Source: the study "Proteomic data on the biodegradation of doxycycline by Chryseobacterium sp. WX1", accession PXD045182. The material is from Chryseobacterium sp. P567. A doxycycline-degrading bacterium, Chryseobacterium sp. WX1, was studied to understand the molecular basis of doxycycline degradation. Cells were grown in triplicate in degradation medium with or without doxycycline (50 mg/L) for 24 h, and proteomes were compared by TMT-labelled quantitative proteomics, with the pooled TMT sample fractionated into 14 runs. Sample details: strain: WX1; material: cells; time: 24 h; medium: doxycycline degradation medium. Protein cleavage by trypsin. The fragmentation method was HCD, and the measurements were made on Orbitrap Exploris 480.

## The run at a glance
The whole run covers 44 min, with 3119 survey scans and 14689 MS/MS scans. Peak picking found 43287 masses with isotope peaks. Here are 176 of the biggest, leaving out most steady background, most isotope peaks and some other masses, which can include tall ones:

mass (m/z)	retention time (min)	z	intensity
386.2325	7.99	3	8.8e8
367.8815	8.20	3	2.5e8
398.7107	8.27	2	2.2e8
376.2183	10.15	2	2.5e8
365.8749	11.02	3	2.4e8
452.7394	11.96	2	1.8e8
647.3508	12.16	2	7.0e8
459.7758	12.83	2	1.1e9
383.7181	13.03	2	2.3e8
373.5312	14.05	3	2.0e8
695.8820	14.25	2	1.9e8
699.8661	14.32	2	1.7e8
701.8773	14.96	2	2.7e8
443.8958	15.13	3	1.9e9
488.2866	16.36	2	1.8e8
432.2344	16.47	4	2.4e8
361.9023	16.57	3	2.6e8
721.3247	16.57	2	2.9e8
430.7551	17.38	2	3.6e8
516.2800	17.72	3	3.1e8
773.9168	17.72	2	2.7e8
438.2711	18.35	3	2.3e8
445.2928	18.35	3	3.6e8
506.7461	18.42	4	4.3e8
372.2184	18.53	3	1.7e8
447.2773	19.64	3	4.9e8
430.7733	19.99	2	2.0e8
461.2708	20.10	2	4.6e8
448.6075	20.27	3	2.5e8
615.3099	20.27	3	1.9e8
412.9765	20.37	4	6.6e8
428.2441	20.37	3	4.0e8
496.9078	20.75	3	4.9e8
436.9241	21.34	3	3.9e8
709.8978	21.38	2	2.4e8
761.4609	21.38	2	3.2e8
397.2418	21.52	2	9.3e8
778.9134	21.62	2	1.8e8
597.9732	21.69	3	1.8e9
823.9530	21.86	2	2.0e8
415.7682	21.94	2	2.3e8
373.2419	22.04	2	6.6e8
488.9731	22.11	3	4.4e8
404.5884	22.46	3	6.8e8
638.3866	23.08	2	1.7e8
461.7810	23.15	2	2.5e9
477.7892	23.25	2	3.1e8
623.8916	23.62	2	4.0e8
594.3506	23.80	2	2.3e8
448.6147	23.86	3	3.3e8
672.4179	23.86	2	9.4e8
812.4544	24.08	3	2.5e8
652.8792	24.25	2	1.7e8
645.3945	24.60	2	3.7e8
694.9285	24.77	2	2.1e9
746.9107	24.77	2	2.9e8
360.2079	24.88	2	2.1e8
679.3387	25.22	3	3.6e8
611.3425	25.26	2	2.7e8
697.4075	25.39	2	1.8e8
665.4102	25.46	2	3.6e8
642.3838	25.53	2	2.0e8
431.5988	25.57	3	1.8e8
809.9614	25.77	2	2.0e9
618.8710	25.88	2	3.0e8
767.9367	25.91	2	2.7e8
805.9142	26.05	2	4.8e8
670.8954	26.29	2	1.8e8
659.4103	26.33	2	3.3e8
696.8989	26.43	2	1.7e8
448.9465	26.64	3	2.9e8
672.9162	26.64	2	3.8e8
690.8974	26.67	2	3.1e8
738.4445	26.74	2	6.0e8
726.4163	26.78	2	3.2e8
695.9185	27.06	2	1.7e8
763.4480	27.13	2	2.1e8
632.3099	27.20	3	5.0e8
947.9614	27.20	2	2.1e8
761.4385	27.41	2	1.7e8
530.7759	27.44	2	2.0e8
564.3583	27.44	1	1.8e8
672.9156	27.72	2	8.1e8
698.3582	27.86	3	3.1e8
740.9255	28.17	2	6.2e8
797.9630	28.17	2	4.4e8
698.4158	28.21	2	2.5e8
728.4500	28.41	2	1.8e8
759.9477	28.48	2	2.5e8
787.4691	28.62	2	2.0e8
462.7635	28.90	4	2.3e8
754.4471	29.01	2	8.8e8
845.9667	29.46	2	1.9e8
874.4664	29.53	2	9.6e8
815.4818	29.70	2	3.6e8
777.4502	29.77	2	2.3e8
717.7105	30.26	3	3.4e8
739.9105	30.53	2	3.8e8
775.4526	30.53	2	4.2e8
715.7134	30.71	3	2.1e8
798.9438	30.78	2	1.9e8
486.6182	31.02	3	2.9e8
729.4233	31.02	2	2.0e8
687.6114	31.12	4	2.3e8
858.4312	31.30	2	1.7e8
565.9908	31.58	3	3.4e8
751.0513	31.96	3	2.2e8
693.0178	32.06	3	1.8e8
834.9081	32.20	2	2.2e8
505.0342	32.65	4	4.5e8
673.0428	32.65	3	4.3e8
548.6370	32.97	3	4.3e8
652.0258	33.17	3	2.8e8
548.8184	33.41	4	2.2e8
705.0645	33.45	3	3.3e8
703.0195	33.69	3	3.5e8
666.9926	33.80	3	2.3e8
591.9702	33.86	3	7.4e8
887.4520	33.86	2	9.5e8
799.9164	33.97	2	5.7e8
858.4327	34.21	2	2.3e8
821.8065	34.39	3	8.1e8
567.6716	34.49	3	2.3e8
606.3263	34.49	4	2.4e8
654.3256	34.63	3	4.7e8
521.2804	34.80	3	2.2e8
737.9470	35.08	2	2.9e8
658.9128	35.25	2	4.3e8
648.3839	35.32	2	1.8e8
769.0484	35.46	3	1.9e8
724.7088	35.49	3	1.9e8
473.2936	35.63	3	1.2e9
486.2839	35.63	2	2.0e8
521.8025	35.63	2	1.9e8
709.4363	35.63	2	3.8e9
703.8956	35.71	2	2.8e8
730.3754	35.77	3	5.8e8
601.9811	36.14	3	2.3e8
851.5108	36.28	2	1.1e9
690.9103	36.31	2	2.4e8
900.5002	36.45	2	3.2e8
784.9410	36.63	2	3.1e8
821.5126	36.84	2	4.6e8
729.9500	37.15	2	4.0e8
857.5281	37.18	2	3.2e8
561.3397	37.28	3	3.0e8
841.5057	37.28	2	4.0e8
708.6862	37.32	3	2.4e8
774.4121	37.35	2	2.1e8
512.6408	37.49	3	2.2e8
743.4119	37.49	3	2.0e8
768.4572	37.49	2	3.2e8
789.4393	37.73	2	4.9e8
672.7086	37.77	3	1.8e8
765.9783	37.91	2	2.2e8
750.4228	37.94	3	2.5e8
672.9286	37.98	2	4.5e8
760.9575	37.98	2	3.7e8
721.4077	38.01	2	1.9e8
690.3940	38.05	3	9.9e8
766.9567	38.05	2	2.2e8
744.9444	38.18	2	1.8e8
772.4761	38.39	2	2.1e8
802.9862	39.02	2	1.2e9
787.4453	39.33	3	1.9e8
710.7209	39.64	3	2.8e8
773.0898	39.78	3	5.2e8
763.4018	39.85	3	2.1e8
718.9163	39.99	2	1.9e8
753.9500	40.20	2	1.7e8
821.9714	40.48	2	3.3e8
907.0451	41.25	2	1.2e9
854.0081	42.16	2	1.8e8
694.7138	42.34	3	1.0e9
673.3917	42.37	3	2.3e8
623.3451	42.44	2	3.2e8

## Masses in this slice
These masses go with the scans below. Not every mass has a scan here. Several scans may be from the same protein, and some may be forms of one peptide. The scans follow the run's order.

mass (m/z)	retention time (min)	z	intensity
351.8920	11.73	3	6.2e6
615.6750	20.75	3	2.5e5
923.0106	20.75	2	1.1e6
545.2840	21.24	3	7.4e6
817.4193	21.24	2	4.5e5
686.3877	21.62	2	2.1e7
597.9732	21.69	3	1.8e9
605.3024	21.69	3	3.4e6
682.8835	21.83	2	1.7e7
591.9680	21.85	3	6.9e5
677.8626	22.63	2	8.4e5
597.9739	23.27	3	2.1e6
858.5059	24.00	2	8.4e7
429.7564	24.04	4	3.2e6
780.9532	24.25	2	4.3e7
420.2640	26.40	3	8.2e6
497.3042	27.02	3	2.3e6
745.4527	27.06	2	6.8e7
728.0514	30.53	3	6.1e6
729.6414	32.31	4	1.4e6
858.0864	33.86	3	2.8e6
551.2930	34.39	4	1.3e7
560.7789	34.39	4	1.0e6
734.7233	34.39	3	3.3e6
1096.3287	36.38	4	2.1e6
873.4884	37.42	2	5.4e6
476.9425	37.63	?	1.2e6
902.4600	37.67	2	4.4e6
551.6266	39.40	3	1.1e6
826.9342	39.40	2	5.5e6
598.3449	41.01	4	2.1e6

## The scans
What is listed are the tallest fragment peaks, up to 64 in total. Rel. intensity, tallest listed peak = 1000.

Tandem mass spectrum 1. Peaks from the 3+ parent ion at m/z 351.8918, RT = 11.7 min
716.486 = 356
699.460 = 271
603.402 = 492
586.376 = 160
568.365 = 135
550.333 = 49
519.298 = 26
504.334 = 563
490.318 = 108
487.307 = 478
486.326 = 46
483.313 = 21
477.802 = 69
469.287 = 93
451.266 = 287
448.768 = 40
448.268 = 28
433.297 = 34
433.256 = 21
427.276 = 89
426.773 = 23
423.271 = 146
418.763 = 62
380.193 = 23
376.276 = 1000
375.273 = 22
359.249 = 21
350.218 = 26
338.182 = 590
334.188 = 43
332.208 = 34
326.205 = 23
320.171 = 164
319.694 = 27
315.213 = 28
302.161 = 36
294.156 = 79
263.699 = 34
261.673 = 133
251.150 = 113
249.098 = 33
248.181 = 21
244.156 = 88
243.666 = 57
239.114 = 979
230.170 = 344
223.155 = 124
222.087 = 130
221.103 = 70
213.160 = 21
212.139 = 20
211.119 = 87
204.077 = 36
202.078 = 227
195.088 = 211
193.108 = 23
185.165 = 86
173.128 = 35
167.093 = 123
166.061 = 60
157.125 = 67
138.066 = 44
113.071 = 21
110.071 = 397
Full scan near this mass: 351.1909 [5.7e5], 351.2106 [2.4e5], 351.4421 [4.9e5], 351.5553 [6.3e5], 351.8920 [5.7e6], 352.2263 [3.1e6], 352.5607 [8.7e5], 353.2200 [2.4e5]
Interpreted peaks: 376.276 y1 +K(tmt), 504.334 y2 +Q, 603.402 y3 +V, 716.486 y4 +I, 427.276 y5^2 +H, 477.802 y6^2 +T, 338.182 b3 +VTH, 451.266 b4 +I, 550.333 b5 +V, 359.249 y1-NH3, 486.326 y2-H2O, 487.307 y2-NH3, 244.156 y2-NH3^2, 586.376 y3-NH3, 699.460 y4-NH3, 418.763 y5-NH3^2, 469.287 y6-NH3^2, 320.171 b3-H2O, 433.256 b4-H2O, 173.128 a2, 423.271 a4, 185.165 internal-IV-CO, 211.119 internal-TH-CO, 213.160 internal-IV, 221.103 internal-TH-H2O, 223.155 internal-HI-CO, 239.114 internal-TH, 251.150 internal-HI, 350.218 internal-HIV, 110.071 H immonium, 230.170 intact tag
Assignment: VTHIVQK(tmt), probability 65%; alternatively VTHVIQK(tmt), probability 10%; alternatively something unlisted, probability 25%

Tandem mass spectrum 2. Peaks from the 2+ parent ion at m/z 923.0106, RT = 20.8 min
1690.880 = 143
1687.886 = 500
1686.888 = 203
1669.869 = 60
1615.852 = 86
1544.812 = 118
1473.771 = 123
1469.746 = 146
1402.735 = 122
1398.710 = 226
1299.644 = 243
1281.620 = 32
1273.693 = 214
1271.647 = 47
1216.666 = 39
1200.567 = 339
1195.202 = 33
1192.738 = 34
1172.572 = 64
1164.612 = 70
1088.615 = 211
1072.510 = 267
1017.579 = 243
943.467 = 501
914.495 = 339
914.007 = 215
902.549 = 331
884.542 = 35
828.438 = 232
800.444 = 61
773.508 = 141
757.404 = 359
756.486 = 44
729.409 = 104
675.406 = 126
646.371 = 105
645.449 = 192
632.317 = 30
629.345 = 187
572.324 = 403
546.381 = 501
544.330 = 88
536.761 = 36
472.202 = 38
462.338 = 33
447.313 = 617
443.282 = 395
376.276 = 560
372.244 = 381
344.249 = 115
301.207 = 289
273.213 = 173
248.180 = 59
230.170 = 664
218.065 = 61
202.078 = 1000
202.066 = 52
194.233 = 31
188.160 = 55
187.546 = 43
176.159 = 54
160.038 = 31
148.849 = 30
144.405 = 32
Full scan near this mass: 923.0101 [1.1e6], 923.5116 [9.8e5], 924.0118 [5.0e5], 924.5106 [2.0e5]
Interpreted peaks: 376.276 y1 +K(tmt), 447.313 y2 +A, 546.381 y3 +V, 645.449 y4 +V, 773.508 y5 +Q, 902.549 y6 +E, 1017.579 y7 +N(deam), 1088.615 y8 +A, 1216.666 y9 +Q, 1273.693 y10 +G, 1402.735 y11 +E, 1473.771 y12 +A, 1544.812 y13 +A, 301.207 b1 +(tmt)-A, 372.244 b2 +A, 443.282 b3 +A, 572.324 b4 +E, 629.345 b5 +G, 757.404 b6 +Q, 828.438 b7 +A, 943.467 b8 +N(deam), 1072.510 b9 +E, 1200.567 b10 +Q, 1299.644 b11 +V, 1398.710 b12 +V, 1469.746 b13 +A, 756.486 y5-NH3, 884.542 y6-H2O, 1281.620 b11-H2O, 273.213 a1, 344.249 a2, 544.330 a4, 729.409 a6, 800.444 a7, 1172.572 a10, 1271.647 a11, 914.007 prec-H2O^2, 914.495 prec-NH3^2, 472.202 internal-N(deam)EQV, 230.170 intact tag
Assignment: (tmt)-AAAEGQAN(deam)EQVVAK(tmt), probability 99%

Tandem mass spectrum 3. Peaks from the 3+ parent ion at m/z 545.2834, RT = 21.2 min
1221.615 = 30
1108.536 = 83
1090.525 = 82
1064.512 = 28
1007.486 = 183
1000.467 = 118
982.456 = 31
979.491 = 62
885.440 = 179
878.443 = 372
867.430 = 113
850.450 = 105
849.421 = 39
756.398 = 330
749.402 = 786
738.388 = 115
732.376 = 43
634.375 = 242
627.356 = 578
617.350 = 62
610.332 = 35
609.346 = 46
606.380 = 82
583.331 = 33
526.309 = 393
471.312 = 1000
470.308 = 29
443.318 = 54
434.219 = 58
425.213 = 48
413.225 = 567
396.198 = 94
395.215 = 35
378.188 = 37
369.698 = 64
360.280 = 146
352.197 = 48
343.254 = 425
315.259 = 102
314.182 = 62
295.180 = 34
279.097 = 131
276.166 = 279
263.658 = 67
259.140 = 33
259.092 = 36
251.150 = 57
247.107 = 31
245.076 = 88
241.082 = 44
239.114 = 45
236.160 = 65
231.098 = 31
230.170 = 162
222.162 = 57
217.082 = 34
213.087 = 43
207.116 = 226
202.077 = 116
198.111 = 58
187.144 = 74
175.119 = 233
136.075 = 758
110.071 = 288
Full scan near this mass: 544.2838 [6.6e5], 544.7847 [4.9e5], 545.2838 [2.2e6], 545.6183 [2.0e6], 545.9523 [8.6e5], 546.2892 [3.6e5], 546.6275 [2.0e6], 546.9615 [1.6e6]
Interpreted peaks: 175.119 y1 +R, 276.166 y2 +T, 413.225 y3 +H, 207.116 y3^2, 526.309 y4 +L, 263.658 y4^2, 627.356 y5 +T, 314.182 y5^2, 756.398 y6 +E, 885.440 y7 +E, 1000.467 y8 +D, 343.254 b1 +(tmt)-I, 471.312 b2 +Q, 634.375 b3 +Y, 749.402 b4 +D, 878.443 b5 +E, 1007.486 b6 +E, 1108.536 b7 +T, 1221.615 b8 +L, 259.140 y2-NH3, 395.215 y3-H2O, 396.198 y3-NH3, 198.111 y3-H2O^2, 609.346 y5-H2O, 610.332 y5-NH3, 738.388 y6-H2O, 369.698 y6-H2O^2, 867.430 y7-H2O, 434.219 y7-H2O^2, 982.456 y8-H2O, 617.350 b3-NH3, 732.376 b4-NH3, 1090.525 b7-H2O, 315.259 a1, 443.318 a2, 606.380 a3, 850.450 a5, 979.491 a6, 213.087 internal-ET-H2O, 217.082 internal-DE-CO, 231.098 internal-ET, 239.114 internal-HT, 241.082 internal-EE-H2O, 245.076 internal-DE, 251.150 internal-LH, 259.092 internal-EE, 279.097 internal-YD, 352.197 internal-TLH, 110.071 H immonium, 136.075 Y immonium, 230.170 intact tag
Assignment: (tmt)-IQYDEETLHTR, probability 99%

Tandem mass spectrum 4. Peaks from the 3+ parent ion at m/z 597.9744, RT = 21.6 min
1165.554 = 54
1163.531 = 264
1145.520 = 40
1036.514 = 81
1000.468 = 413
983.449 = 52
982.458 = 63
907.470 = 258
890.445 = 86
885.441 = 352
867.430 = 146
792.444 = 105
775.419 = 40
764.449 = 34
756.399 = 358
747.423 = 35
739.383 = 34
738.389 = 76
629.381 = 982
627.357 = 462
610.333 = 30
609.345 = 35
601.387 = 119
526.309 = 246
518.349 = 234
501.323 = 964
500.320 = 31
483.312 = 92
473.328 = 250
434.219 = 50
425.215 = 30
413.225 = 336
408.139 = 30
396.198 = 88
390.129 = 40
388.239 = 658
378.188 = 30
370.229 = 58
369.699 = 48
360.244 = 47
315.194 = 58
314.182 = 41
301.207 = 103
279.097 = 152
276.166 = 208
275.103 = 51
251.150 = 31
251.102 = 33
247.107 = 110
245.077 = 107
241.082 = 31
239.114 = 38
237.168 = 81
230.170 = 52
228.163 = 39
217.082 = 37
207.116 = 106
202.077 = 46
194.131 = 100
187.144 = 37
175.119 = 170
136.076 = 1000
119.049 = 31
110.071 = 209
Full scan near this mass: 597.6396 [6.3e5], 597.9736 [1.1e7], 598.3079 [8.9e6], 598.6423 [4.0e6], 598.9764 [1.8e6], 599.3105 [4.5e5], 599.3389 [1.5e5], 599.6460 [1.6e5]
Compared with scan 3, this peptide measures about 158.07 Da heavier. Recurring here: that scan's y3, y3^2, y4, y5, y5^2, y6, y7 and y8. Moved by the same mass: scan 3's b1 to 501.323 (b3 here), b2 to 629.381 (b4 here), b3 to 792.444 (b5 here), b4 to 907.470 (b6 here), b5 to 1036.514 (b7 here).
Interpreted peaks: 175.119 y1 +R, 276.166 y2 +T, 413.225 y3 +H, 207.116 y3^2, 526.309 y4 +L, 627.357 y5 +T, 314.182 y5^2, 756.399 y6 +E, 885.441 y7 +E, 1000.468 y8 +D, 1163.531 y9 +Y, 301.207 b1 +(tmt)-A, 388.239 b2 +S, 501.323 b3 +I, 629.381 b4 +Q, 792.444 b5 +Y, 907.470 b6 +D, 1036.514 b7 +E, 1165.554 b8 +E, 396.198 y3-NH3, 609.345 y5-H2O, 610.333 y5-NH3, 738.389 y6-H2O, 369.699 y6-H2O^2, 867.430 y7-H2O, 434.219 y7-H2O^2, 982.458 y8-H2O, 983.449 y8-NH3, 1145.520 y9-H2O, 370.229 b2-H2O, 483.312 b3-H2O, 775.419 b5-NH3, 890.445 b6-NH3, 360.244 a2, 473.328 a3, 601.387 a4, 764.449 a5, 217.082 internal-DE-CO, 239.114 internal-HT, 245.077 internal-DE, 251.102 internal-YD-CO, 251.150 internal-LH, 279.097 internal-YD, 390.129 internal-YDE-H2O, 408.139 internal-YDE, 110.071 H immonium, 136.076 Y immonium, 230.170 intact tag
Assignment: (tmt)-ASIQYDEETLHTR, probability 99%

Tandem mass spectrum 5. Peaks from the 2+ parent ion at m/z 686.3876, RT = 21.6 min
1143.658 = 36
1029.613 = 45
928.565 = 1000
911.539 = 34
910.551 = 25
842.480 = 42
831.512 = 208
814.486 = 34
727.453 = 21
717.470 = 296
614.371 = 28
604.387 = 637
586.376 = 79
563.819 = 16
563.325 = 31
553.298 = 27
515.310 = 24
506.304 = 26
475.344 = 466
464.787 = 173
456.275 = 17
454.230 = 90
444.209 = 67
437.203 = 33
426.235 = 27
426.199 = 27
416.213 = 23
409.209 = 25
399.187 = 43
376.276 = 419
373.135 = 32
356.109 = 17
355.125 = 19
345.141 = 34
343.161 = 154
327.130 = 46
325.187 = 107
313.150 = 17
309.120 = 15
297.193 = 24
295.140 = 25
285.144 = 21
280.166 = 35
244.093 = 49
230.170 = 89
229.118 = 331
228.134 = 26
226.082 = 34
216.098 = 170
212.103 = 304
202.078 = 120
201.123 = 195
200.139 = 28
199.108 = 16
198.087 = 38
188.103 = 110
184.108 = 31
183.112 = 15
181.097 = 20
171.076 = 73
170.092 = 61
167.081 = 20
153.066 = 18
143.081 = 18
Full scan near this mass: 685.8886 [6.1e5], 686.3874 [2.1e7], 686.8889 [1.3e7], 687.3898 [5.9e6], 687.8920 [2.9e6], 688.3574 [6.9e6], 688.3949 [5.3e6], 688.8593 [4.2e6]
Interpreted peaks: 376.276 y1 +K(tmt), 475.344 y2 +V, 604.387 y3 +E, 717.470 y4 +I, 831.512 y5 +N, 928.565 y6 +P, 464.787 y6^2, 1029.613 y7 +T, 515.310 y7^2, 1143.658 y8 +N, 229.118 b2 +VE, 343.161 b3 +N, 444.209 b4 +T, 586.376 y3-H2O, 814.486 y5-NH3, 910.551 y6-H2O, 911.539 y6-NH3, 456.275 y6-NH3^2, 506.304 y7-H2O^2, 563.325 y8-H2O^2, 563.819 y8-NH3^2, 426.199 b4-H2O, 201.123 a2, 416.213 a4, 181.097 internal-TP-H2O, 184.108 internal-PN-CO, 188.103 internal-NT-CO, 198.087 internal-NT-H2O, 199.108 internal-TP, 200.139 internal-NI-CO, 212.103 internal-PN, 216.098 internal-NT, 226.082 internal-EN-H2O, 228.134 internal-NI, 244.093 internal-EN, 295.140 internal-NTP-H2O, 313.150 internal-NTP, 325.187 internal-PNI, 327.130 internal-ENT-H2O, 345.141 internal-ENT, 426.235 internal-TPNI, 454.230 internal-PNIE, 553.298 internal-PNIEV, 230.170 intact tag
Assignment: VENTPNIEVK(tmt), probability 99%

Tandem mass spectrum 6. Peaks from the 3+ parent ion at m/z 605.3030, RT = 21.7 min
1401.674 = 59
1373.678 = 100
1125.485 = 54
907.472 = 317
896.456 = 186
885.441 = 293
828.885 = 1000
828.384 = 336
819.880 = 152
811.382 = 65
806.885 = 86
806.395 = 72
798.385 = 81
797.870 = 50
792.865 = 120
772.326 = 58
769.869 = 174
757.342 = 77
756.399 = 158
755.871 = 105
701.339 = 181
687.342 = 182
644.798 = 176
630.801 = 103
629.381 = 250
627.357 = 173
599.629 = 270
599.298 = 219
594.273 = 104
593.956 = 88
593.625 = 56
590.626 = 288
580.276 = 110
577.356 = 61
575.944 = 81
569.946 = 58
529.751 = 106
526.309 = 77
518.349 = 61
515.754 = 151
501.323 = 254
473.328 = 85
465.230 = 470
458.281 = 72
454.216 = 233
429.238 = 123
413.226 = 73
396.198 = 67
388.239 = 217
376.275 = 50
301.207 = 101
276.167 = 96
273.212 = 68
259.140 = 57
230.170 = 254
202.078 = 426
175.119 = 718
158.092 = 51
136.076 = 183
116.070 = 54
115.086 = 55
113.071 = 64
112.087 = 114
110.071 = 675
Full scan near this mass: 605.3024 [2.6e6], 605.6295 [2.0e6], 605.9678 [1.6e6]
Compared with scan 4, the neutral mass is about 21.99 Da heavier. Recurring here: that scan's b4, y1, y2, y3, y4, y5, y6 and y7.
Interpreted peaks: 175.119 y1 +R, 276.167 y2 +T, 413.226 y3 +H, 526.309 y4 +L, 627.357 y5 +T, 756.399 y6 +E, 885.441 y7 +E, 757.342 y12^2, 301.207 b1 +(tmt)-A, 388.239 b2 +S, 501.323 b3 +I, 629.381 b4 +Q, 1401.674 b10, 769.869 b11^2 +H, 158.092 y1-NH3, 259.140 y2-NH3, 396.198 y3-NH3, 811.382 b12-H2O^2, 273.212 a1, 473.328 a3, 1373.678 a10, 599.298 prec-H2O^3, 599.629 prec-NH3^3, 110.071 H immonium, 112.087 R-NH3 immonium, 136.076 Y immonium, 230.170 intact tag
Assignment: (tmt)-ASIQYDEETLHTR and a sodium ion in place of a proton (+21.982 Da), position not fixed by the fragments, probability 90%

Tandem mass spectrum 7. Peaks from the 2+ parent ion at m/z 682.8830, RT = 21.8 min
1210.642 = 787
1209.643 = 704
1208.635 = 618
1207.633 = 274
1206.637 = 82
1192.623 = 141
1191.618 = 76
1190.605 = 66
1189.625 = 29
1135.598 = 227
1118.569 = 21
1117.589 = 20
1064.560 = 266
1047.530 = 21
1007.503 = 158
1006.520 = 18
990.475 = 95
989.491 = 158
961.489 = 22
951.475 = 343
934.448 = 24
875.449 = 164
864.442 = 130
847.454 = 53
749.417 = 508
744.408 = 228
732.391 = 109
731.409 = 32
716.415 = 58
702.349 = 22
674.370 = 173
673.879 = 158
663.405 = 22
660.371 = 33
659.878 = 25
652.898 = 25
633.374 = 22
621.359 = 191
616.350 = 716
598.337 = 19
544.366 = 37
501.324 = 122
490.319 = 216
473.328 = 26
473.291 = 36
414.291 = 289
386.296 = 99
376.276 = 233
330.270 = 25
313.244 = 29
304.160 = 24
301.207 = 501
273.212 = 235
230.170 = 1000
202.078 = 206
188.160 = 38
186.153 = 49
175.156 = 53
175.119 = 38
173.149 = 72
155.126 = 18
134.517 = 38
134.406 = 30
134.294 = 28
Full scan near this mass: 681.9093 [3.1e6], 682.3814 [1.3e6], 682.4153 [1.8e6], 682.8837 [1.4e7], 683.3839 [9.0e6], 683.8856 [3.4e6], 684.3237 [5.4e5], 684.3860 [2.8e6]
Interpreted peaks: 376.276 y1 +K(tmt), 490.319 y2 +N, 621.359 y3 +M, 749.417 y4 +Q, 864.442 y5 +D, 951.475 y6 +S, 1064.560 y7 +L, 301.207 b1 +(tmt)-A, 414.291 b2 +L, 501.324 b3 +S, 616.350 b4 +D, 744.408 b5 +Q, 875.449 b6 +M, 989.491 b7 +N, 473.291 y2-NH3, 731.409 y4-H2O, 732.391 y4-NH3, 934.448 y6-NH3, 1047.530 y7-NH3, 598.337 b4-H2O, 273.212 a1, 386.296 a2, 473.328 a3, 716.415 a5, 847.454 a6, 673.879 prec-H2O^2, 674.370 prec-NH3^2, 230.170 intact tag
Assignment: (tmt)-ALSDQMNK(tmt), probability 99%

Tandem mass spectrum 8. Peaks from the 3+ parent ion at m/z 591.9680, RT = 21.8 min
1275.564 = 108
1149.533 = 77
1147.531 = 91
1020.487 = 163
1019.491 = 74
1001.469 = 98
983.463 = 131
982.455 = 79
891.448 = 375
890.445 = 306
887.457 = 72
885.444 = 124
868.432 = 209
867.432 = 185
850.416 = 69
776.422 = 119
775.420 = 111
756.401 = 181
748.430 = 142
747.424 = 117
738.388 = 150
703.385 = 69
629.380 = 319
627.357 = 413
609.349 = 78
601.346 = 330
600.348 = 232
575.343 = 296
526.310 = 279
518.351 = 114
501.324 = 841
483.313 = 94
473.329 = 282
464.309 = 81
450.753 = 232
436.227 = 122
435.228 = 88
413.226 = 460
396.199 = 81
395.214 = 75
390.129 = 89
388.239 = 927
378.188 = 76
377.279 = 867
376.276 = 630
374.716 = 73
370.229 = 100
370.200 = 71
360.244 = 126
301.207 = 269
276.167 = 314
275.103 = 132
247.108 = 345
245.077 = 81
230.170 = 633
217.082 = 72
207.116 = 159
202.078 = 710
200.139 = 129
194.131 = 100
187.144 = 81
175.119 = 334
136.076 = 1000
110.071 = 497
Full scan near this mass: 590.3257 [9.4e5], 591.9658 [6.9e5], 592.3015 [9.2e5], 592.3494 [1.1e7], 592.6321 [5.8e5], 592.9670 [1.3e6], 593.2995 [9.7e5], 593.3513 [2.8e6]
Interpreted peaks: nothing assigned
Assignment: none found

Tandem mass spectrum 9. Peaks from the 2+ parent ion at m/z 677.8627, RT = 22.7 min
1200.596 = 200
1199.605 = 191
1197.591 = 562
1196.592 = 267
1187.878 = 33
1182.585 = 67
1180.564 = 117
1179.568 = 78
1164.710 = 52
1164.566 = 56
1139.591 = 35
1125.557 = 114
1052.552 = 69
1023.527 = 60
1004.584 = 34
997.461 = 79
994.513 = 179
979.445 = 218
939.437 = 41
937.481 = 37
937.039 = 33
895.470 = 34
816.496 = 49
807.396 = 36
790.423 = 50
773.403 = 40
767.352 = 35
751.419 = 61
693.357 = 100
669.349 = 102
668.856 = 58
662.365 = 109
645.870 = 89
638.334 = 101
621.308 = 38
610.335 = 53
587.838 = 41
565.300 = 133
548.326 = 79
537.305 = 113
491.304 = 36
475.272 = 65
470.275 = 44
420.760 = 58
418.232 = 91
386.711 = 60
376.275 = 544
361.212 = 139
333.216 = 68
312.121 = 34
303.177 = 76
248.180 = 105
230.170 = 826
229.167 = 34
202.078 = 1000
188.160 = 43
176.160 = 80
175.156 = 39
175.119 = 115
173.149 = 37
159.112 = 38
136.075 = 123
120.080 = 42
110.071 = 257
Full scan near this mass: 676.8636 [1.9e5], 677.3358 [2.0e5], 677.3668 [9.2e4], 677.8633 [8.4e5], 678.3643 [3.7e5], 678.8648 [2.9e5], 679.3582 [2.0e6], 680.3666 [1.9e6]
Interpreted peaks: 376.275 y1 +K(tmt), 491.304 y2 +D, 548.326 y3 +G, 662.365 y4 +N, 790.423 y5 +Q, 937.481 y6 +F, 994.513 y7 +G, 361.212 b1 +(tmt)-M, 418.232 b2 +G, 565.300 b3 +F, 693.357 b4 +Q, 807.396 b5 +N, 979.445 b7 +GD, 773.403 y5-NH3, 386.711 y5-H2O^2, 333.216 a1, 537.305 a3, 668.856 prec-H2O^2, 669.349 prec-NH3^2, 120.080 F immonium, 230.170 intact tag
Assignment: (tmt)-MGFQNGDK(tmt), probability 99%

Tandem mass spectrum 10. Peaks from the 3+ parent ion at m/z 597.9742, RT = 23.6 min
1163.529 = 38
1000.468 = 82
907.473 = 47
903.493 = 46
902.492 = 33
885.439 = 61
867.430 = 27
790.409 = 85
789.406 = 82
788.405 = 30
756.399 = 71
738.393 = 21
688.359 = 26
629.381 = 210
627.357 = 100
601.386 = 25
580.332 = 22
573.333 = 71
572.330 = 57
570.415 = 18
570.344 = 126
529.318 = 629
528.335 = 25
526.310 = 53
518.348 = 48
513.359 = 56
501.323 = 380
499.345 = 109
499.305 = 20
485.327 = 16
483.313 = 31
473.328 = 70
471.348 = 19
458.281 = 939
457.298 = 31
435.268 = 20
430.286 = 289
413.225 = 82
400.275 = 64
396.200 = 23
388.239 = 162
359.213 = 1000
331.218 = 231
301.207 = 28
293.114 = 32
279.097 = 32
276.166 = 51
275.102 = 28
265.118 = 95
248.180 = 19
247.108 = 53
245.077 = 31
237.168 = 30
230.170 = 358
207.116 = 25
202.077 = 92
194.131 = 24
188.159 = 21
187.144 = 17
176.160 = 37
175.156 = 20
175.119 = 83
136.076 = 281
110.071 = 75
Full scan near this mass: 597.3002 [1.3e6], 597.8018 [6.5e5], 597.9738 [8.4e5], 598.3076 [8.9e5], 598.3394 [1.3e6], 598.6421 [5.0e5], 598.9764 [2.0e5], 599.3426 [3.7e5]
The same precursor as scan 4, but 2 min later. Recurring here: that scan's y3, y3^2, y4, y5, y6, y7, y8 and y9.
Interpreted peaks: 175.119 y1 +R, 276.166 y2 +T, 413.225 y3 +H, 207.116 y3^2, 526.310 y4 +L, 627.357 y5 +T, 756.399 y6 +E, 885.439 y7 +E, 1000.468 y8 +D, 1163.529 y9 +Y, 301.207 b1 +(tmt)-A, 388.239 b2 +S, 501.323 b3 +I, 629.381 b4 +Q, 907.473 b6 +YD, 396.200 y3-NH3, 738.393 y6-H2O, 867.430 y7-H2O, 483.313 b3-H2O, 473.328 a3, 601.386 a4, 110.071 H immonium, 136.076 Y immonium, 230.170 intact tag
Assignment: (tmt)-ASIQYDEETLHTR, probability 99%

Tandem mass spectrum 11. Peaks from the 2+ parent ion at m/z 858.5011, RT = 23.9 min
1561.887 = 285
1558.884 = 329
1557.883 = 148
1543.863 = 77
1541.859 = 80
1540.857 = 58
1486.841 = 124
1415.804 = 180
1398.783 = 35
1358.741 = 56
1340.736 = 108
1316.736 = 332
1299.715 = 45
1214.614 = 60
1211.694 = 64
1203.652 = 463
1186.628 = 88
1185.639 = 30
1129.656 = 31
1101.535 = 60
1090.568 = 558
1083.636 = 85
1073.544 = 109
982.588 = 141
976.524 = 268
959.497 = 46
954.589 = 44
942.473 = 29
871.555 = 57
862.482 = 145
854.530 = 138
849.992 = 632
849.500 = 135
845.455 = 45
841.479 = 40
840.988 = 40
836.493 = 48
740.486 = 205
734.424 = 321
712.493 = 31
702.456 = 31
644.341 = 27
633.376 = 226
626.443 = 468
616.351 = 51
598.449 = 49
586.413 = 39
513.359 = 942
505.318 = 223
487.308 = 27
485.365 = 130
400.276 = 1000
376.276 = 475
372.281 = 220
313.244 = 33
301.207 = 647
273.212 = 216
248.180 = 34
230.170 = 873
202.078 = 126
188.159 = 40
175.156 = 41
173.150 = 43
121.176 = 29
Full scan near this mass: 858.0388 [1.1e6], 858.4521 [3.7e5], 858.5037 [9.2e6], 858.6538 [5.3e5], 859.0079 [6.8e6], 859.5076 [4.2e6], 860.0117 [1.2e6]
Interpreted peaks: 376.276 y1 +K(tmt), 505.318 y2 +E, 633.376 y3 +Q, 734.424 y4 +T, 862.482 y5 +Q, 976.524 y6 +N, 1090.568 y7 +N, 1203.652 y8 +I, 1316.736 y9 +I, 1415.804 y10 +V, 301.207 b1 +(tmt)-A, 400.276 b2 +V, 513.359 b3 +I, 626.443 b4 +I, 740.486 b5 +N, 854.530 b6 +N, 982.588 b7 +Q, 1083.636 b8 +T, 1211.694 b9 +Q, 1340.736 b10 +E, 487.308 y2-H2O, 616.351 y3-NH3, 845.455 y5-NH3, 959.497 y6-NH3, 1073.544 y7-NH3, 1185.639 y8-H2O, 1186.628 y8-NH3, 1299.715 y9-NH3, 1398.783 y10-NH3, 273.212 a1, 372.281 a2, 485.365 a3, 598.449 a4, 712.493 a5, 954.589 a7, 849.500 prec-H2O^2, 849.992 prec-NH3^2, 230.170 intact tag
Assignment: (tmt)-AVIINNQTQEK(tmt), probability 90%

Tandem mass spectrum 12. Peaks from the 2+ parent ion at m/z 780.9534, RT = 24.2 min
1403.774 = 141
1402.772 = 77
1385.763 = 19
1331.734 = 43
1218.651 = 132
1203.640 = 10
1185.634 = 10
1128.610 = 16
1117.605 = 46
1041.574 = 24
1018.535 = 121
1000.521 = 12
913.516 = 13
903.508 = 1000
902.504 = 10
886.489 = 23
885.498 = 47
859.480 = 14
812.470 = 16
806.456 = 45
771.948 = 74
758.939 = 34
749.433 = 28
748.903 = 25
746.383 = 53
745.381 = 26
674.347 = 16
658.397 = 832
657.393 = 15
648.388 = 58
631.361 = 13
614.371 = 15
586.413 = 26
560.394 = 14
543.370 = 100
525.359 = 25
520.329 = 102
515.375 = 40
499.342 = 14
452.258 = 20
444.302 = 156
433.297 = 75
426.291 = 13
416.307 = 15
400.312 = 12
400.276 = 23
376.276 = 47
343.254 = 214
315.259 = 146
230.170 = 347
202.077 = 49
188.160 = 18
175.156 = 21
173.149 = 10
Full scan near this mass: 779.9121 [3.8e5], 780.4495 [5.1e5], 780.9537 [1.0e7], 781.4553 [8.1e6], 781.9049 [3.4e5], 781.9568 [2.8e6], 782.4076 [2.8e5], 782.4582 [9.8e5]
Interpreted peaks: 376.276 y1 +K(tmt), 433.297 y2 +G, 520.329 y3 +S, 648.388 y4 +Q, 749.433 y5 +T, 806.456 y6 +G, 903.508 y7 +P, 452.258 y7^2, 1018.535 y8 +D, 1117.605 y9 +V, 1218.651 y10 +T, 343.254 b1 +(tmt)-I, 444.302 b2 +T, 543.370 b3 +V, 658.397 b4 +D, 812.470 b6 +PG, 913.516 b7 +T, 1041.574 b8 +Q, 1128.610 b9 +S, 1185.634 b10 +G, 631.361 y4-NH3, 885.498 y7-H2O, 886.489 y7-NH3, 1000.521 y8-H2O, 426.291 b2-H2O, 525.359 b3-H2O, 315.259 a1, 416.307 a2, 515.375 a3, 771.948 prec-H2O^2, 230.170 intact tag
Assignment: (tmt)-ITVDPGTQSGK(tmt), probability 99%

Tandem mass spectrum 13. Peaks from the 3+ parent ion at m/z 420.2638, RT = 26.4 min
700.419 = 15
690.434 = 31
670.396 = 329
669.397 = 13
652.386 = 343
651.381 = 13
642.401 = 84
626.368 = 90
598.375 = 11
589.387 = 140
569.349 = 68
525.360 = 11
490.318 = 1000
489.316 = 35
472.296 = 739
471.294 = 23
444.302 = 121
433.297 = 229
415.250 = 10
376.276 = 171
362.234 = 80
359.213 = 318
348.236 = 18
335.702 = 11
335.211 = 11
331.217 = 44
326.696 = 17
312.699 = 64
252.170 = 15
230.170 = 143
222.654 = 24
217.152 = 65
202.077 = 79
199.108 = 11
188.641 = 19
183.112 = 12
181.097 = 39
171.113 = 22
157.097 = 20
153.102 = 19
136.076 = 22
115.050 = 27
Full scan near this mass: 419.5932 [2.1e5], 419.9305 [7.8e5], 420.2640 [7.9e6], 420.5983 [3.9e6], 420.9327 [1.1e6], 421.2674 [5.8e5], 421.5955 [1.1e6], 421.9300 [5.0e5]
Interpreted peaks: 376.276 y1 +K(tmt), 188.641 y1^2, 433.297 y2 +G, 217.152 y2^2, 490.318 y3 +G, 589.387 y4 +V, 690.434 y5 +T, 359.213 b1 +(tmt)-E, 472.296 b2 +I, 569.349 b3 +P, 670.396 b4 +T, 652.386 b4-H2O, 331.217 a1, 444.302 a2, 642.401 a4, 115.050 internal-GG, 157.097 internal-VG, 171.113 internal-PT-CO, 181.097 internal-PT-H2O, 199.108 internal-PT, 230.170 intact tag
Assignment: (tmt)-EIPTVGGK(tmt), probability 99%

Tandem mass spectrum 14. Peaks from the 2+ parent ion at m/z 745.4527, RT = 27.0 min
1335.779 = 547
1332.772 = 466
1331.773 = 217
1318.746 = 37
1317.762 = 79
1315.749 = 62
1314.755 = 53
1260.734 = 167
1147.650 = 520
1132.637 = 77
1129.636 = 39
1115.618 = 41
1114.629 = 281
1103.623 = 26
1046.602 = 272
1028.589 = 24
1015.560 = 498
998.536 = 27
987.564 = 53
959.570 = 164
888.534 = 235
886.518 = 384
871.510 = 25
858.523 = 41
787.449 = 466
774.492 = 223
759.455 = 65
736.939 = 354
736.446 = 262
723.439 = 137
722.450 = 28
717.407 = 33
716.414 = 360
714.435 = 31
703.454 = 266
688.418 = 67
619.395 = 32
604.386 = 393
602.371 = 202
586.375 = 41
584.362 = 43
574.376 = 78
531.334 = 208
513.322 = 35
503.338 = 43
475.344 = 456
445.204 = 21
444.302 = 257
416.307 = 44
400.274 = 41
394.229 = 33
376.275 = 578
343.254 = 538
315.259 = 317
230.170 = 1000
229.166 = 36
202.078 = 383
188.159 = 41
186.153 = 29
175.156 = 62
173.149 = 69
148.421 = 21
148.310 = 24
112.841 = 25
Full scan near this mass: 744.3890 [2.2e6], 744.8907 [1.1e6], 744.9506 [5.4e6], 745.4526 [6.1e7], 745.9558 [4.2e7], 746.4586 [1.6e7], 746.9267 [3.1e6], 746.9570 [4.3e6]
Interpreted peaks: 376.275 y1 +K(tmt), 475.344 y2 +V, 604.386 y3 +E, 703.454 y4 +V, 774.492 y5 +A, 888.534 y6 +N, 959.570 y7 +A, 1046.602 y8 +S, 1147.650 y9 +T, 343.254 b1 +(tmt)-L, 444.302 b2 +T, 531.334 b3 +S, 602.371 b4 +A, 716.414 b5 +N, 787.449 b6 +A, 886.518 b7 +V, 1015.560 b8 +E, 1114.629 b9 +V, 586.375 y3-H2O, 871.510 y6-NH3, 1028.589 y8-H2O, 1129.636 y9-H2O, 513.322 b3-H2O, 584.362 b4-H2O, 998.536 b8-NH3, 315.259 a1, 416.307 a2, 503.338 a3, 574.376 a4, 688.418 a5, 759.455 a6, 858.523 a7, 987.564 a8, 736.446 prec-H2O^2, 736.939 prec-NH3^2, 230.170 intact tag
Assignment: (tmt)-LTSANAVEVK(tmt), probability 99%

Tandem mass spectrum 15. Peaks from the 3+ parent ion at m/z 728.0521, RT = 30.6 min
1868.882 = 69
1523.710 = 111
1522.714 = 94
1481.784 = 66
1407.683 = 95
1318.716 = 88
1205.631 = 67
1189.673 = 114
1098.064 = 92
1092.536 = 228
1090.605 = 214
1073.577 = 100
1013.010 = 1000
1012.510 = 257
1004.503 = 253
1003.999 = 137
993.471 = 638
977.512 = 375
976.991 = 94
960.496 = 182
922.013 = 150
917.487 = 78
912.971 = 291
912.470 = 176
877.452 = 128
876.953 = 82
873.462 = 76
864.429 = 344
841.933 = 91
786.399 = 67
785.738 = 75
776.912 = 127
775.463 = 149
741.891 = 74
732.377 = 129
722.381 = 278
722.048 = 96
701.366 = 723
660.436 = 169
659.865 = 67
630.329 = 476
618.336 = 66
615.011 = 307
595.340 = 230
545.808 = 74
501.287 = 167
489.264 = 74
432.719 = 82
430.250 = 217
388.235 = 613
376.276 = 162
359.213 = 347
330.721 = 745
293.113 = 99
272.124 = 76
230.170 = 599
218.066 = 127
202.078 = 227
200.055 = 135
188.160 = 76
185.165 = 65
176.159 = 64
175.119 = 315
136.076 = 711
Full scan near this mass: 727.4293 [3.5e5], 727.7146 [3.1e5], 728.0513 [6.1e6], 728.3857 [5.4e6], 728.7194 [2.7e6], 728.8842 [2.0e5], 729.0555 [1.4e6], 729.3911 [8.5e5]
Interpreted peaks: 175.119 y1 +R, 660.436 y3 +QK(tmt), 330.721 y3^2, 775.463 y4 +D, 388.235 y4^2, 977.512 y6 +SD, 489.264 y6^2, 1090.605 y7 +L, 545.808 y7^2, 1189.673 y8 +V, 595.340 y8^2, 1318.716 y9 +E, 659.865 y9^2, 1481.784 y10 +Y, 776.912 y11^2 +A, 876.953 y13^2 +AE, 912.470 y14^2 +A, 359.213 b1 +(tmt)-E, 430.250 b2 +A, 501.287 b3 +A, 630.329 b4 +E, 701.366 b5 +A, 864.429 b6 +Y, 993.471 b7 +E, 1092.536 b8 +V, 1205.631 b9 +L, 1407.683 b11 +SD, 1522.714 b12 +D, 873.462 y5-NH3, 960.496 y6-NH3, 1073.577 y7-NH3, 722.048 prec-H2O^3, 722.381 prec-NH3^3, 272.124 internal-AAE, 293.113 internal-YE, 136.076 Y immonium, 230.170 intact tag, 877.452 y13^2 iso1, 912.971 y14^2 iso1, 1523.710 b12 iso1
Assignment: (tmt)-EAAEAYEVLSDDQK(tmt)R, probability 99%

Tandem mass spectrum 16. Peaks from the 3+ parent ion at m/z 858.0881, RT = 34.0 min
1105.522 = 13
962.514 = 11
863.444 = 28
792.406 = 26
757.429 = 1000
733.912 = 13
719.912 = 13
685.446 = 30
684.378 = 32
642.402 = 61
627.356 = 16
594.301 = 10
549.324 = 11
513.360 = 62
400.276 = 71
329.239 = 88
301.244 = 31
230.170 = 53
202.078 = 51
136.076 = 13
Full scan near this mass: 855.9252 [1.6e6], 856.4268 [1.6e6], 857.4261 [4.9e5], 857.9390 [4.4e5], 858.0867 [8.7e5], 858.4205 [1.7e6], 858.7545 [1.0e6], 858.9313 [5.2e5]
Interpreted peaks: 594.301 y5, 1105.522 y9, 549.324 b3 +(tmt)-FTA, 792.406 b5 +QD, 863.444 b6 +A, 962.514 b7 +V, 136.076 Y immonium, 230.170 intact tag
Assignment: (tmt)-FTAQDAVAN(deam)GYVTC(cam)LHFNGTR, probability 80%; alternatively something unlisted, probability 20%

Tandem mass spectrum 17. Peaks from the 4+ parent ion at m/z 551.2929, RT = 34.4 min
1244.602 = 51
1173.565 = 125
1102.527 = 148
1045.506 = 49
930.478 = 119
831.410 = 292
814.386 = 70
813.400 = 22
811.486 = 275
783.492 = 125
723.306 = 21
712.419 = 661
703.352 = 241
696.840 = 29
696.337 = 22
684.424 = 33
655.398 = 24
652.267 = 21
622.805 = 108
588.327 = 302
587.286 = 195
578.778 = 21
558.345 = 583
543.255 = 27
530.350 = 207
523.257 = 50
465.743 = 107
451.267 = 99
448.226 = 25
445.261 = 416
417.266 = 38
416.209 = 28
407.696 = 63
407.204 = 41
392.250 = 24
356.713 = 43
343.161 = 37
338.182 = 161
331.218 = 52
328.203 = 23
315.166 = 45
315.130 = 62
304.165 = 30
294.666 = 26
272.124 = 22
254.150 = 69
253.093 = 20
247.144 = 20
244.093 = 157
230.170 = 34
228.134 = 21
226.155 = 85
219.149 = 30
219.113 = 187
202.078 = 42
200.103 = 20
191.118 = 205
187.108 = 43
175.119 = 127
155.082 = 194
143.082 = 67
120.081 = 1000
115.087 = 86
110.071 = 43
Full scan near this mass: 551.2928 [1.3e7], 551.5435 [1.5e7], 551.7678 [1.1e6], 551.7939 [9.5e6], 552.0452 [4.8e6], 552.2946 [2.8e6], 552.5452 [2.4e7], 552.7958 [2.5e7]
Interpreted peaks: 175.119 y1 +R, 338.182 y2 +Y, 451.267 y3 +I, 588.327 y4 +H, 294.666 y4^2, 703.352 y5 +D, 831.410 y6 +Q, 416.209 y6^2, 930.478 y7 +V, 465.743 y7^2, 1045.506 y8 +D, 523.257 y8^2, 1102.527 y9 +G, 1173.565 y10 +A, 587.286 y10^2, 1244.602 y11 +A, 622.805 y11^2, 696.337 y12^2 +F, 331.218 b1 +(tmt)-T, 445.261 b2 +N, 558.345 b3 +L, 655.398 b4 +P, 712.419 b5 +G, 811.486 b6 +V, 813.400 y6-H2O, 814.386 y6-NH3, 407.204 y6-H2O^2, 407.696 y6-NH3^2, 543.255 y9-NH3^2, 578.778 y10-NH3^2, 417.266 a2, 530.350 a3, 684.424 a5, 783.492 a6, 115.087 internal-AA-CO, 143.082 internal-AA, 155.082 internal-PG, 191.118 internal-FA-CO, 200.103 internal-AAG, 219.113 internal-FA, 219.149 internal-VF-CO, 228.134 internal-NL, 244.093 internal-QD, 247.144 internal-VF, 253.093 internal-DH, 254.150 internal-PGV, 272.124 internal-GDV, 304.165 internal-GVF, 315.130 internal-AAGD, 343.161 internal-DVQ, 110.071 H immonium, 120.081 F immonium, 230.170 intact tag, 696.840 y12^2 iso1
Assignment: (tmt)-TNLPGVFAAGDVQDHIYR, probability 99%

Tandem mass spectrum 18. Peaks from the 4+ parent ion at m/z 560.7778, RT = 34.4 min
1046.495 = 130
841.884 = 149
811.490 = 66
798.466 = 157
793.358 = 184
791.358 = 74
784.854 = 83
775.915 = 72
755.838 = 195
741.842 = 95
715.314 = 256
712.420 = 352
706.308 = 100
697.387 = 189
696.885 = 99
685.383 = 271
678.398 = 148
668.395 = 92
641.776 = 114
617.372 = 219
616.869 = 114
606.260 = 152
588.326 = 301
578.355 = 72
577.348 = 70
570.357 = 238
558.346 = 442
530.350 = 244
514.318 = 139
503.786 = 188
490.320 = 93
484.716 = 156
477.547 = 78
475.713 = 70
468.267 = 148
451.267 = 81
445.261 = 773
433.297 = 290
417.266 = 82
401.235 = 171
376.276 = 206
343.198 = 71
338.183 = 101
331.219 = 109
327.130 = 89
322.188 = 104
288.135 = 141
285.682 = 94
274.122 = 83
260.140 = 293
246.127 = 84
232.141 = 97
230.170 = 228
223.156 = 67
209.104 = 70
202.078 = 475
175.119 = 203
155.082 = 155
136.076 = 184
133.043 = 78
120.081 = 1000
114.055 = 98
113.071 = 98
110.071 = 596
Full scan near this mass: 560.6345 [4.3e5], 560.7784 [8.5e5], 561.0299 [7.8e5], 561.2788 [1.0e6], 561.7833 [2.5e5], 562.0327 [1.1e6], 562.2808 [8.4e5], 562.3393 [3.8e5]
Relative to scan 17, the neutral mass is about 37.94 Da heavier. Shared peaks include scan 17's b2, b3, b5, b6, y1, y2, y3 and y4. Shifted by that mass, divided by the ion's charge: that scan's y7^2 to 484.716, y10^2 to 606.260, y11^2 to 641.776, y12^2 to 715.314.
Interpreted peaks: 175.119 y1 +R, 338.183 y2 +Y, 451.267 y3 +I, 588.326 y4 +H, 484.716 y7^2 +VQD(ca), 606.260 y10^2 +AGD, 641.776 y11^2 +A, 715.314 y12^2 +F, 793.358 y14^2 +GV, 841.884 y15^2 +P, 331.219 b1 +(tmt)-T, 445.261 b2 +N, 558.346 b3 +L, 712.420 b5 +PG, 811.490 b6 +V, 475.713 y7-H2O^2, 706.308 y12-H2O^2, 755.838 y13-H2O^2, 417.266 a2, 530.350 a3, 155.082 internal-PG, 110.071 H immonium, 120.081 F immonium, 136.076 Y immonium, 230.170 intact tag
Assignment: (tmt)-TNLPGVFAAGDVQDHIYR with a calcium ion in place of two protons (+37.947 Da) (unlocalised), probability 90%

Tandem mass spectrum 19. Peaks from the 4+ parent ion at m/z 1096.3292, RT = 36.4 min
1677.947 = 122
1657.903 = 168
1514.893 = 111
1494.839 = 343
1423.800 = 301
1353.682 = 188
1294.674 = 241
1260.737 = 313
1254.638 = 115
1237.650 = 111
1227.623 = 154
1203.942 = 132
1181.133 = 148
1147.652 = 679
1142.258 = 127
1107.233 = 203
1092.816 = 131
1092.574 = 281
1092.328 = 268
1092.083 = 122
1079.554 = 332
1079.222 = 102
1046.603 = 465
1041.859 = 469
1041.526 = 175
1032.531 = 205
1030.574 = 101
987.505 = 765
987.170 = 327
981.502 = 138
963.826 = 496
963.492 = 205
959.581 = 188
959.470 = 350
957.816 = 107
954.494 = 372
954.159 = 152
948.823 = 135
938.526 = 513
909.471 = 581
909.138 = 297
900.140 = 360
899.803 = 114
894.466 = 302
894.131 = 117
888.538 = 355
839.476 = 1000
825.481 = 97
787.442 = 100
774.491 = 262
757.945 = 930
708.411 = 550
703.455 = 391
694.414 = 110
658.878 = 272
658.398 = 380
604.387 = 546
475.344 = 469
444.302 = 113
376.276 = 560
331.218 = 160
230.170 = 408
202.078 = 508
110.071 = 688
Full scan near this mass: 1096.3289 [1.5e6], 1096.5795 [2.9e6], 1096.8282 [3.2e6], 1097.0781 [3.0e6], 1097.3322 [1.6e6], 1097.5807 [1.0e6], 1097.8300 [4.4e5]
Against scan 14, this peptide measures about 2892.40 Da heavier. The peaks in common include scan 14's y2, y3, y4, y5, y6, y7, y8 and y9.
Interpreted peaks: 376.276 y1 +K(tmt), 475.344 y2 +V, 604.387 y3 +E, 703.455 y4 +V, 774.491 y5 +A, 888.538 y6 +N, 959.581 y7 +A, 1046.603 y8 +S, 1147.652 y9 +T, 1260.737 y10 +L, 1423.800 y11 +Y, 1494.839 y12 +A, 1657.903 y13 +Y, 331.218 b1 +(tmt)-T, 444.302 b2 +I, 658.398 b4 +VD, 787.442 b5 +E, 658.878 b8^2 +GDK(tmt), 708.411 b9^2 +V, 1514.893 b10 +V, 757.945 b10^2, 1677.947 b11 +Y, 839.476 b11^2, 938.526 b13^2 +PT, 1030.574 b15^2 +PS, 1237.650 b18^2 +WNN, 1294.674 b19^2 +N, 909.138 b20^3 +H, 963.492 b21^3 +Y, 987.170 b22^3 +A, 1041.526 b23^3 +Y, 1079.222 b24^3 +L, 110.071 H immonium, 230.170 intact tag, 909.471 b20^3 iso1, 963.826 b21^3 iso1, 987.505 b22^3 iso1, 1041.859 b23^3 iso1, 1079.554 b24^3 iso1
Assignment: (tmt)-TIVDEGDK(tmt)VVYPTPSWNNNHYAYLTSANAVEVK(tmt), probability 99%

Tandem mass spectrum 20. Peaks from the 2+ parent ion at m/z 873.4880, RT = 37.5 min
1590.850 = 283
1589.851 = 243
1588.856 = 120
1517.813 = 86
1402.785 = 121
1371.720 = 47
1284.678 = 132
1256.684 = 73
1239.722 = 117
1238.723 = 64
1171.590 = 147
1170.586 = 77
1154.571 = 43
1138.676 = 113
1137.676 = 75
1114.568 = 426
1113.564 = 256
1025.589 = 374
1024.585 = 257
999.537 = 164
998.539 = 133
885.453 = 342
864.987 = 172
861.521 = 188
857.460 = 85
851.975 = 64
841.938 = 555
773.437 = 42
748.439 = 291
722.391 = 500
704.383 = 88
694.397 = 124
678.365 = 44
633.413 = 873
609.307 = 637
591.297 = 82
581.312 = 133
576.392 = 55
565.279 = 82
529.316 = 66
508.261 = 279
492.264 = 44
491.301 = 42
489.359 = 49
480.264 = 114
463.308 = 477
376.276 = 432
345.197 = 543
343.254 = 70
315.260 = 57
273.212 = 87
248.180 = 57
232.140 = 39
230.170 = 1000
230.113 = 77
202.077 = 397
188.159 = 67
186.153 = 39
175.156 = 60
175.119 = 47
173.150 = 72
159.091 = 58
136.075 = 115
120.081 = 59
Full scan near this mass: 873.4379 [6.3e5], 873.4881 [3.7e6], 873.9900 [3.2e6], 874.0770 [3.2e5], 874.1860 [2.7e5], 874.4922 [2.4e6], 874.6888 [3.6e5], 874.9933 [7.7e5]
Interpreted peaks: 376.276 y1 +K(tmt), 463.308 y2 +S, 576.392 y3 +I, 633.413 y4 +G, 748.439 y5 +D, 861.521 y6 +I, 1024.585 y7 +Y, 1137.676 y8 +I, 1238.723 y9 +T, 345.197 b1 +(tmt)-D, 508.261 b2 +Y, 609.307 b3 +T, 722.391 b4 +I, 885.453 b5 +Y, 998.539 b6 +I, 1113.564 b7 +D, 1170.586 b8 +G, 591.297 b3-H2O, 704.383 b4-H2O, 480.264 a2, 581.312 a3, 694.397 a4, 857.460 a5, 136.075 Y immonium, 230.170 intact tag, 999.537 b6 iso1
Assignment: (tmt)-DYTIYIDGISK(tmt), probability 99%

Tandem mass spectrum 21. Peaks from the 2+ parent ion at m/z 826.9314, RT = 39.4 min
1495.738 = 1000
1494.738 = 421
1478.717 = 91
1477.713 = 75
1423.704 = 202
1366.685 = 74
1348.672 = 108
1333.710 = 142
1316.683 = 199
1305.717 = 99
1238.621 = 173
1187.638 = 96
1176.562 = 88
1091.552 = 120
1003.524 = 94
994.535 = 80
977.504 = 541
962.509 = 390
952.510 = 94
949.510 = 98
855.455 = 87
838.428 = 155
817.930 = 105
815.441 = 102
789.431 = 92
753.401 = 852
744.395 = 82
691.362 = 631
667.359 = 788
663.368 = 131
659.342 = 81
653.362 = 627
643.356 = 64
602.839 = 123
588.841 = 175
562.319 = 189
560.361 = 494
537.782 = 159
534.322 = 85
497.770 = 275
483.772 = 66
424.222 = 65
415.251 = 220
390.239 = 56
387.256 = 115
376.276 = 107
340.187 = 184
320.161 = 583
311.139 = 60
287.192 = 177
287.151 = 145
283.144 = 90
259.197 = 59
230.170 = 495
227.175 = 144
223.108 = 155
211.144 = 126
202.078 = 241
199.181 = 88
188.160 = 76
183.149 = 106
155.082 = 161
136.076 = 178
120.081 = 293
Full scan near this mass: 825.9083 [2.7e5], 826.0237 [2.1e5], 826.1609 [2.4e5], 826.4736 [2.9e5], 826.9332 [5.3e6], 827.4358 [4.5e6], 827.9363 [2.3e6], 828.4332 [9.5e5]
Interpreted peaks: 223.108 y2 +GF, 320.161 y3 +P, 659.342 y6 +PLE, 815.441 y7 +R, 962.509 y8 +F, 1091.552 y9 +E, 1238.621 y10 +F, 1366.685 y11 +Q, 287.192 b1 +(tmt)-G, 415.251 b2 +Q, 562.319 b3 +F, 691.362 b4 +E, 838.428 b5 +F, 994.535 b6 +R, 497.770 b6^2, 602.839 b8^2 +PL, 1333.710 b9 +E, 667.359 b9^2, 744.395 b11^2 +PG, 1348.672 y11-H2O, 977.504 b6-NH3, 537.782 b7-NH3^2, 1187.638 b8-NH3, 1316.683 b9-NH3, 259.197 a1, 387.256 a2, 534.322 a3, 663.368 a4, 1305.717 a9, 817.930 prec-H2O^2, 155.082 internal-PG, 183.149 internal-PL-CO, 211.144 internal-PL, 340.187 internal-PLE, 120.081 F immonium, 230.170 intact tag
Assignment: (tmt)-GQFEFRPLEPGF, probability 99%

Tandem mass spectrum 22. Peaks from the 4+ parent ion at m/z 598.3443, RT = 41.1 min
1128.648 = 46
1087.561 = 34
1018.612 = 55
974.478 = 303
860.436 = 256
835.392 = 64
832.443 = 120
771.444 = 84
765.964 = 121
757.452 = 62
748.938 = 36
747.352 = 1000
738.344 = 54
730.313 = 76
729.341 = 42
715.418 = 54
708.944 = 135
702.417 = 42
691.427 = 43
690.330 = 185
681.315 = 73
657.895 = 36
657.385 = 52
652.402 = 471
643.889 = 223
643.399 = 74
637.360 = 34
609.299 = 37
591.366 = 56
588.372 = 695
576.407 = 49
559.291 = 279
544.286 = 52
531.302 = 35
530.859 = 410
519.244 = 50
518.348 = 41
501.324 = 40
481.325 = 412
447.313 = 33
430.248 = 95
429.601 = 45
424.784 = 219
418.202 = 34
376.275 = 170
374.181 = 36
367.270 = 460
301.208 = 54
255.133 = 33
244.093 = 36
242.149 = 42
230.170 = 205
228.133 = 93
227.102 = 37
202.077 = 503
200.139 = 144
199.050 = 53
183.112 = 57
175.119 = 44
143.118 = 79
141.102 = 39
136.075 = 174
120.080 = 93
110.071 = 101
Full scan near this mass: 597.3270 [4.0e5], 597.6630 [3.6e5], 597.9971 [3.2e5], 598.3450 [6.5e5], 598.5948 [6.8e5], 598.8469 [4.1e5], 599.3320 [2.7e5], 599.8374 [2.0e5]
Interpreted peaks: 376.275 y1 +K(tmt), 367.270 y2^2 +K(tmt), 424.784 y3^2 +D, 481.325 y4^2 +L, 530.859 y5^2 +V, 588.372 y6^2 +D, 652.402 y7^2 +Q, 708.944 y8^2 +L, 765.964 y9^2 +N, 301.208 b1 +(tmt)-A, 430.248 b2 +Q(deam), 559.291 b3 +E, 690.330 b4 +M, 747.352 b5 +G, 860.436 b6 +I, 974.478 b7 +N, 1087.561 b8 +L, 643.399 y7-H2O^2, 643.889 y7-NH3^2, 757.452 y9-NH3^2, 729.341 b5-H2O, 531.302 a3, 832.443 a6, 200.139 internal-IN-CO, 228.133 internal-IN, 242.149 internal-LQ, 244.093 internal-QD, 230.170 intact tag
Assignment: (tmt)-AQ(deam)EMGINLQDVLDK(tmt)K(tmt), probability 99%

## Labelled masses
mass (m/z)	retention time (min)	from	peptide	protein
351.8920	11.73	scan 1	VTHIVQK(tmt) (uncertain)	-
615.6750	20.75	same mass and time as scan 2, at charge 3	(tmt)-AAAEGQAN(deam)EQVVAK(tmt)	rpoA
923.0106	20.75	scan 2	(tmt)-AAAEGQAN(deam)EQVVAK(tmt)	rpoA
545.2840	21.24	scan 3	(tmt)-IQYDEETLHTR	rpoA
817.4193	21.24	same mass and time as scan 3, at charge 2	(tmt)-IQYDEETLHTR	rpoA
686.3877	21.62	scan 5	VENTPNIEVK(tmt)	trxB
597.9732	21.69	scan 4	(tmt)-ASIQYDEETLHTR	rpoA
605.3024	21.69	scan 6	(tmt)-ASIQYDEETLHTR with a sodium ion in place of a proton (+21.982 Da) (unlocalised)	rpoA
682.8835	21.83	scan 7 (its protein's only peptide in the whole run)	(tmt)-ALSDQMNK(tmt)	Ferritin (A0A1Z3W1B4) (rests on one peptide)
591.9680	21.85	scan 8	no label	-
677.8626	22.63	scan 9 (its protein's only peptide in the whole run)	(tmt)-MGFQNGDK(tmt)	rseP (rests on one peptide)
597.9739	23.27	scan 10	(tmt)-ASIQYDEETLHTR	rpoA
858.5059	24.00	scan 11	(tmt)-AVIINNQTQEK(tmt)	trxB
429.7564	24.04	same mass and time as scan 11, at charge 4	(tmt)-AVIINNQTQEK(tmt)	trxB
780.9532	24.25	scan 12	(tmt)-ITVDPGTQSGK(tmt)	dnaJ
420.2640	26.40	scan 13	(tmt)-EIPTVGGK(tmt)	dnaJ
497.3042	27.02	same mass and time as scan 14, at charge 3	(tmt)-LTSANAVEVK(tmt)	Aminotransferase class I/II-fold pyridoxal phosphate-dependent enzyme (A0A411DN26)
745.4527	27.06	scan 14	(tmt)-LTSANAVEVK(tmt)	Aminotransferase class I/II-fold pyridoxal phosphate-dependent enzyme (A0A411DN26)
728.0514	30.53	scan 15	(tmt)-EAAEAYEVLSDDQK(tmt)R	dnaJ
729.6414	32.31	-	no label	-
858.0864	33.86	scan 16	(tmt)-FTAQDAVAN(deam)GYVTC(cam)LHFNGTR (uncertain)	a variant or close relative of Nicotinamidase (A0AAD0YTS8), if the peptide is right
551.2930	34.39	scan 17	(tmt)-TNLPGVFAAGDVQDHIYR	trxB
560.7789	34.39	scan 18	(tmt)-TNLPGVFAAGDVQDHIYR plus a calcium ion in place of two protons (+37.947 Da), site not determined	trxB
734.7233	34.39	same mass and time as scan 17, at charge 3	(tmt)-TNLPGVFAAGDVQDHIYR	trxB
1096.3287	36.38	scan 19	(tmt)-TIVDEGDK(tmt)VVYPTPSWNNNHYAYLTSANAVEVK(tmt)	Aminotransferase class I/II-fold pyridoxal phosphate-dependent enzyme (A0A411DN26)
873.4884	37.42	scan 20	(tmt)-DYTIYIDGISK(tmt)	Aminotransferase class I/II-fold pyridoxal phosphate-dependent enzyme (A0A411DN26)
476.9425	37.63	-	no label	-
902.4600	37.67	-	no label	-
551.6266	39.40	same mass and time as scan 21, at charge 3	(tmt)-GQFEFRPLEPGF	rpoA
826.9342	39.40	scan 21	(tmt)-GQFEFRPLEPGF	rpoA
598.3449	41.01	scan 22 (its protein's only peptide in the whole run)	(tmt)-AQ(deam)EMGINLQDVLDK(tmt)K(tmt)	Peptide MFS transporter (A0A1N7NSR8) (rests on one peptide)

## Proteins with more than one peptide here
- Scans 2, 3, 4, 6, 10 and 21: 4 peptides of DNA-directed RNA polymerase subunit alpha (rpoA, A0A411DNM4, Chryseobacterium indologenes). These scans cover residues 22-33, 90-103 and 242-254 of its 331 residues.
- Scans 5, 11, 17 and 18: 3 peptides of Thioredoxin reductase (trxB, A0A411DKR9, Chryseobacterium indologenes). These scans cover residues 193-202, 220-230 and 272-289 of its 314 residues.
- Scans 12, 13 and 15: 3 peptides of Chaperone protein DnaJ (dnaJ, A0A1Z3VXR9, Chryseobacterium indologenes). These scans cover residues 49-63, 283-290 and 293-303 of its 372 residues.
- Scans 14, 19 and 20: 3 peptides of Aminotransferase class I/II-fold pyridoxal phosphate-dependent enzyme (EU348_11375, A0A411DN26, Chryseobacterium indologenes). These scans cover residues 112-144 and 236-246 of its 417 residues.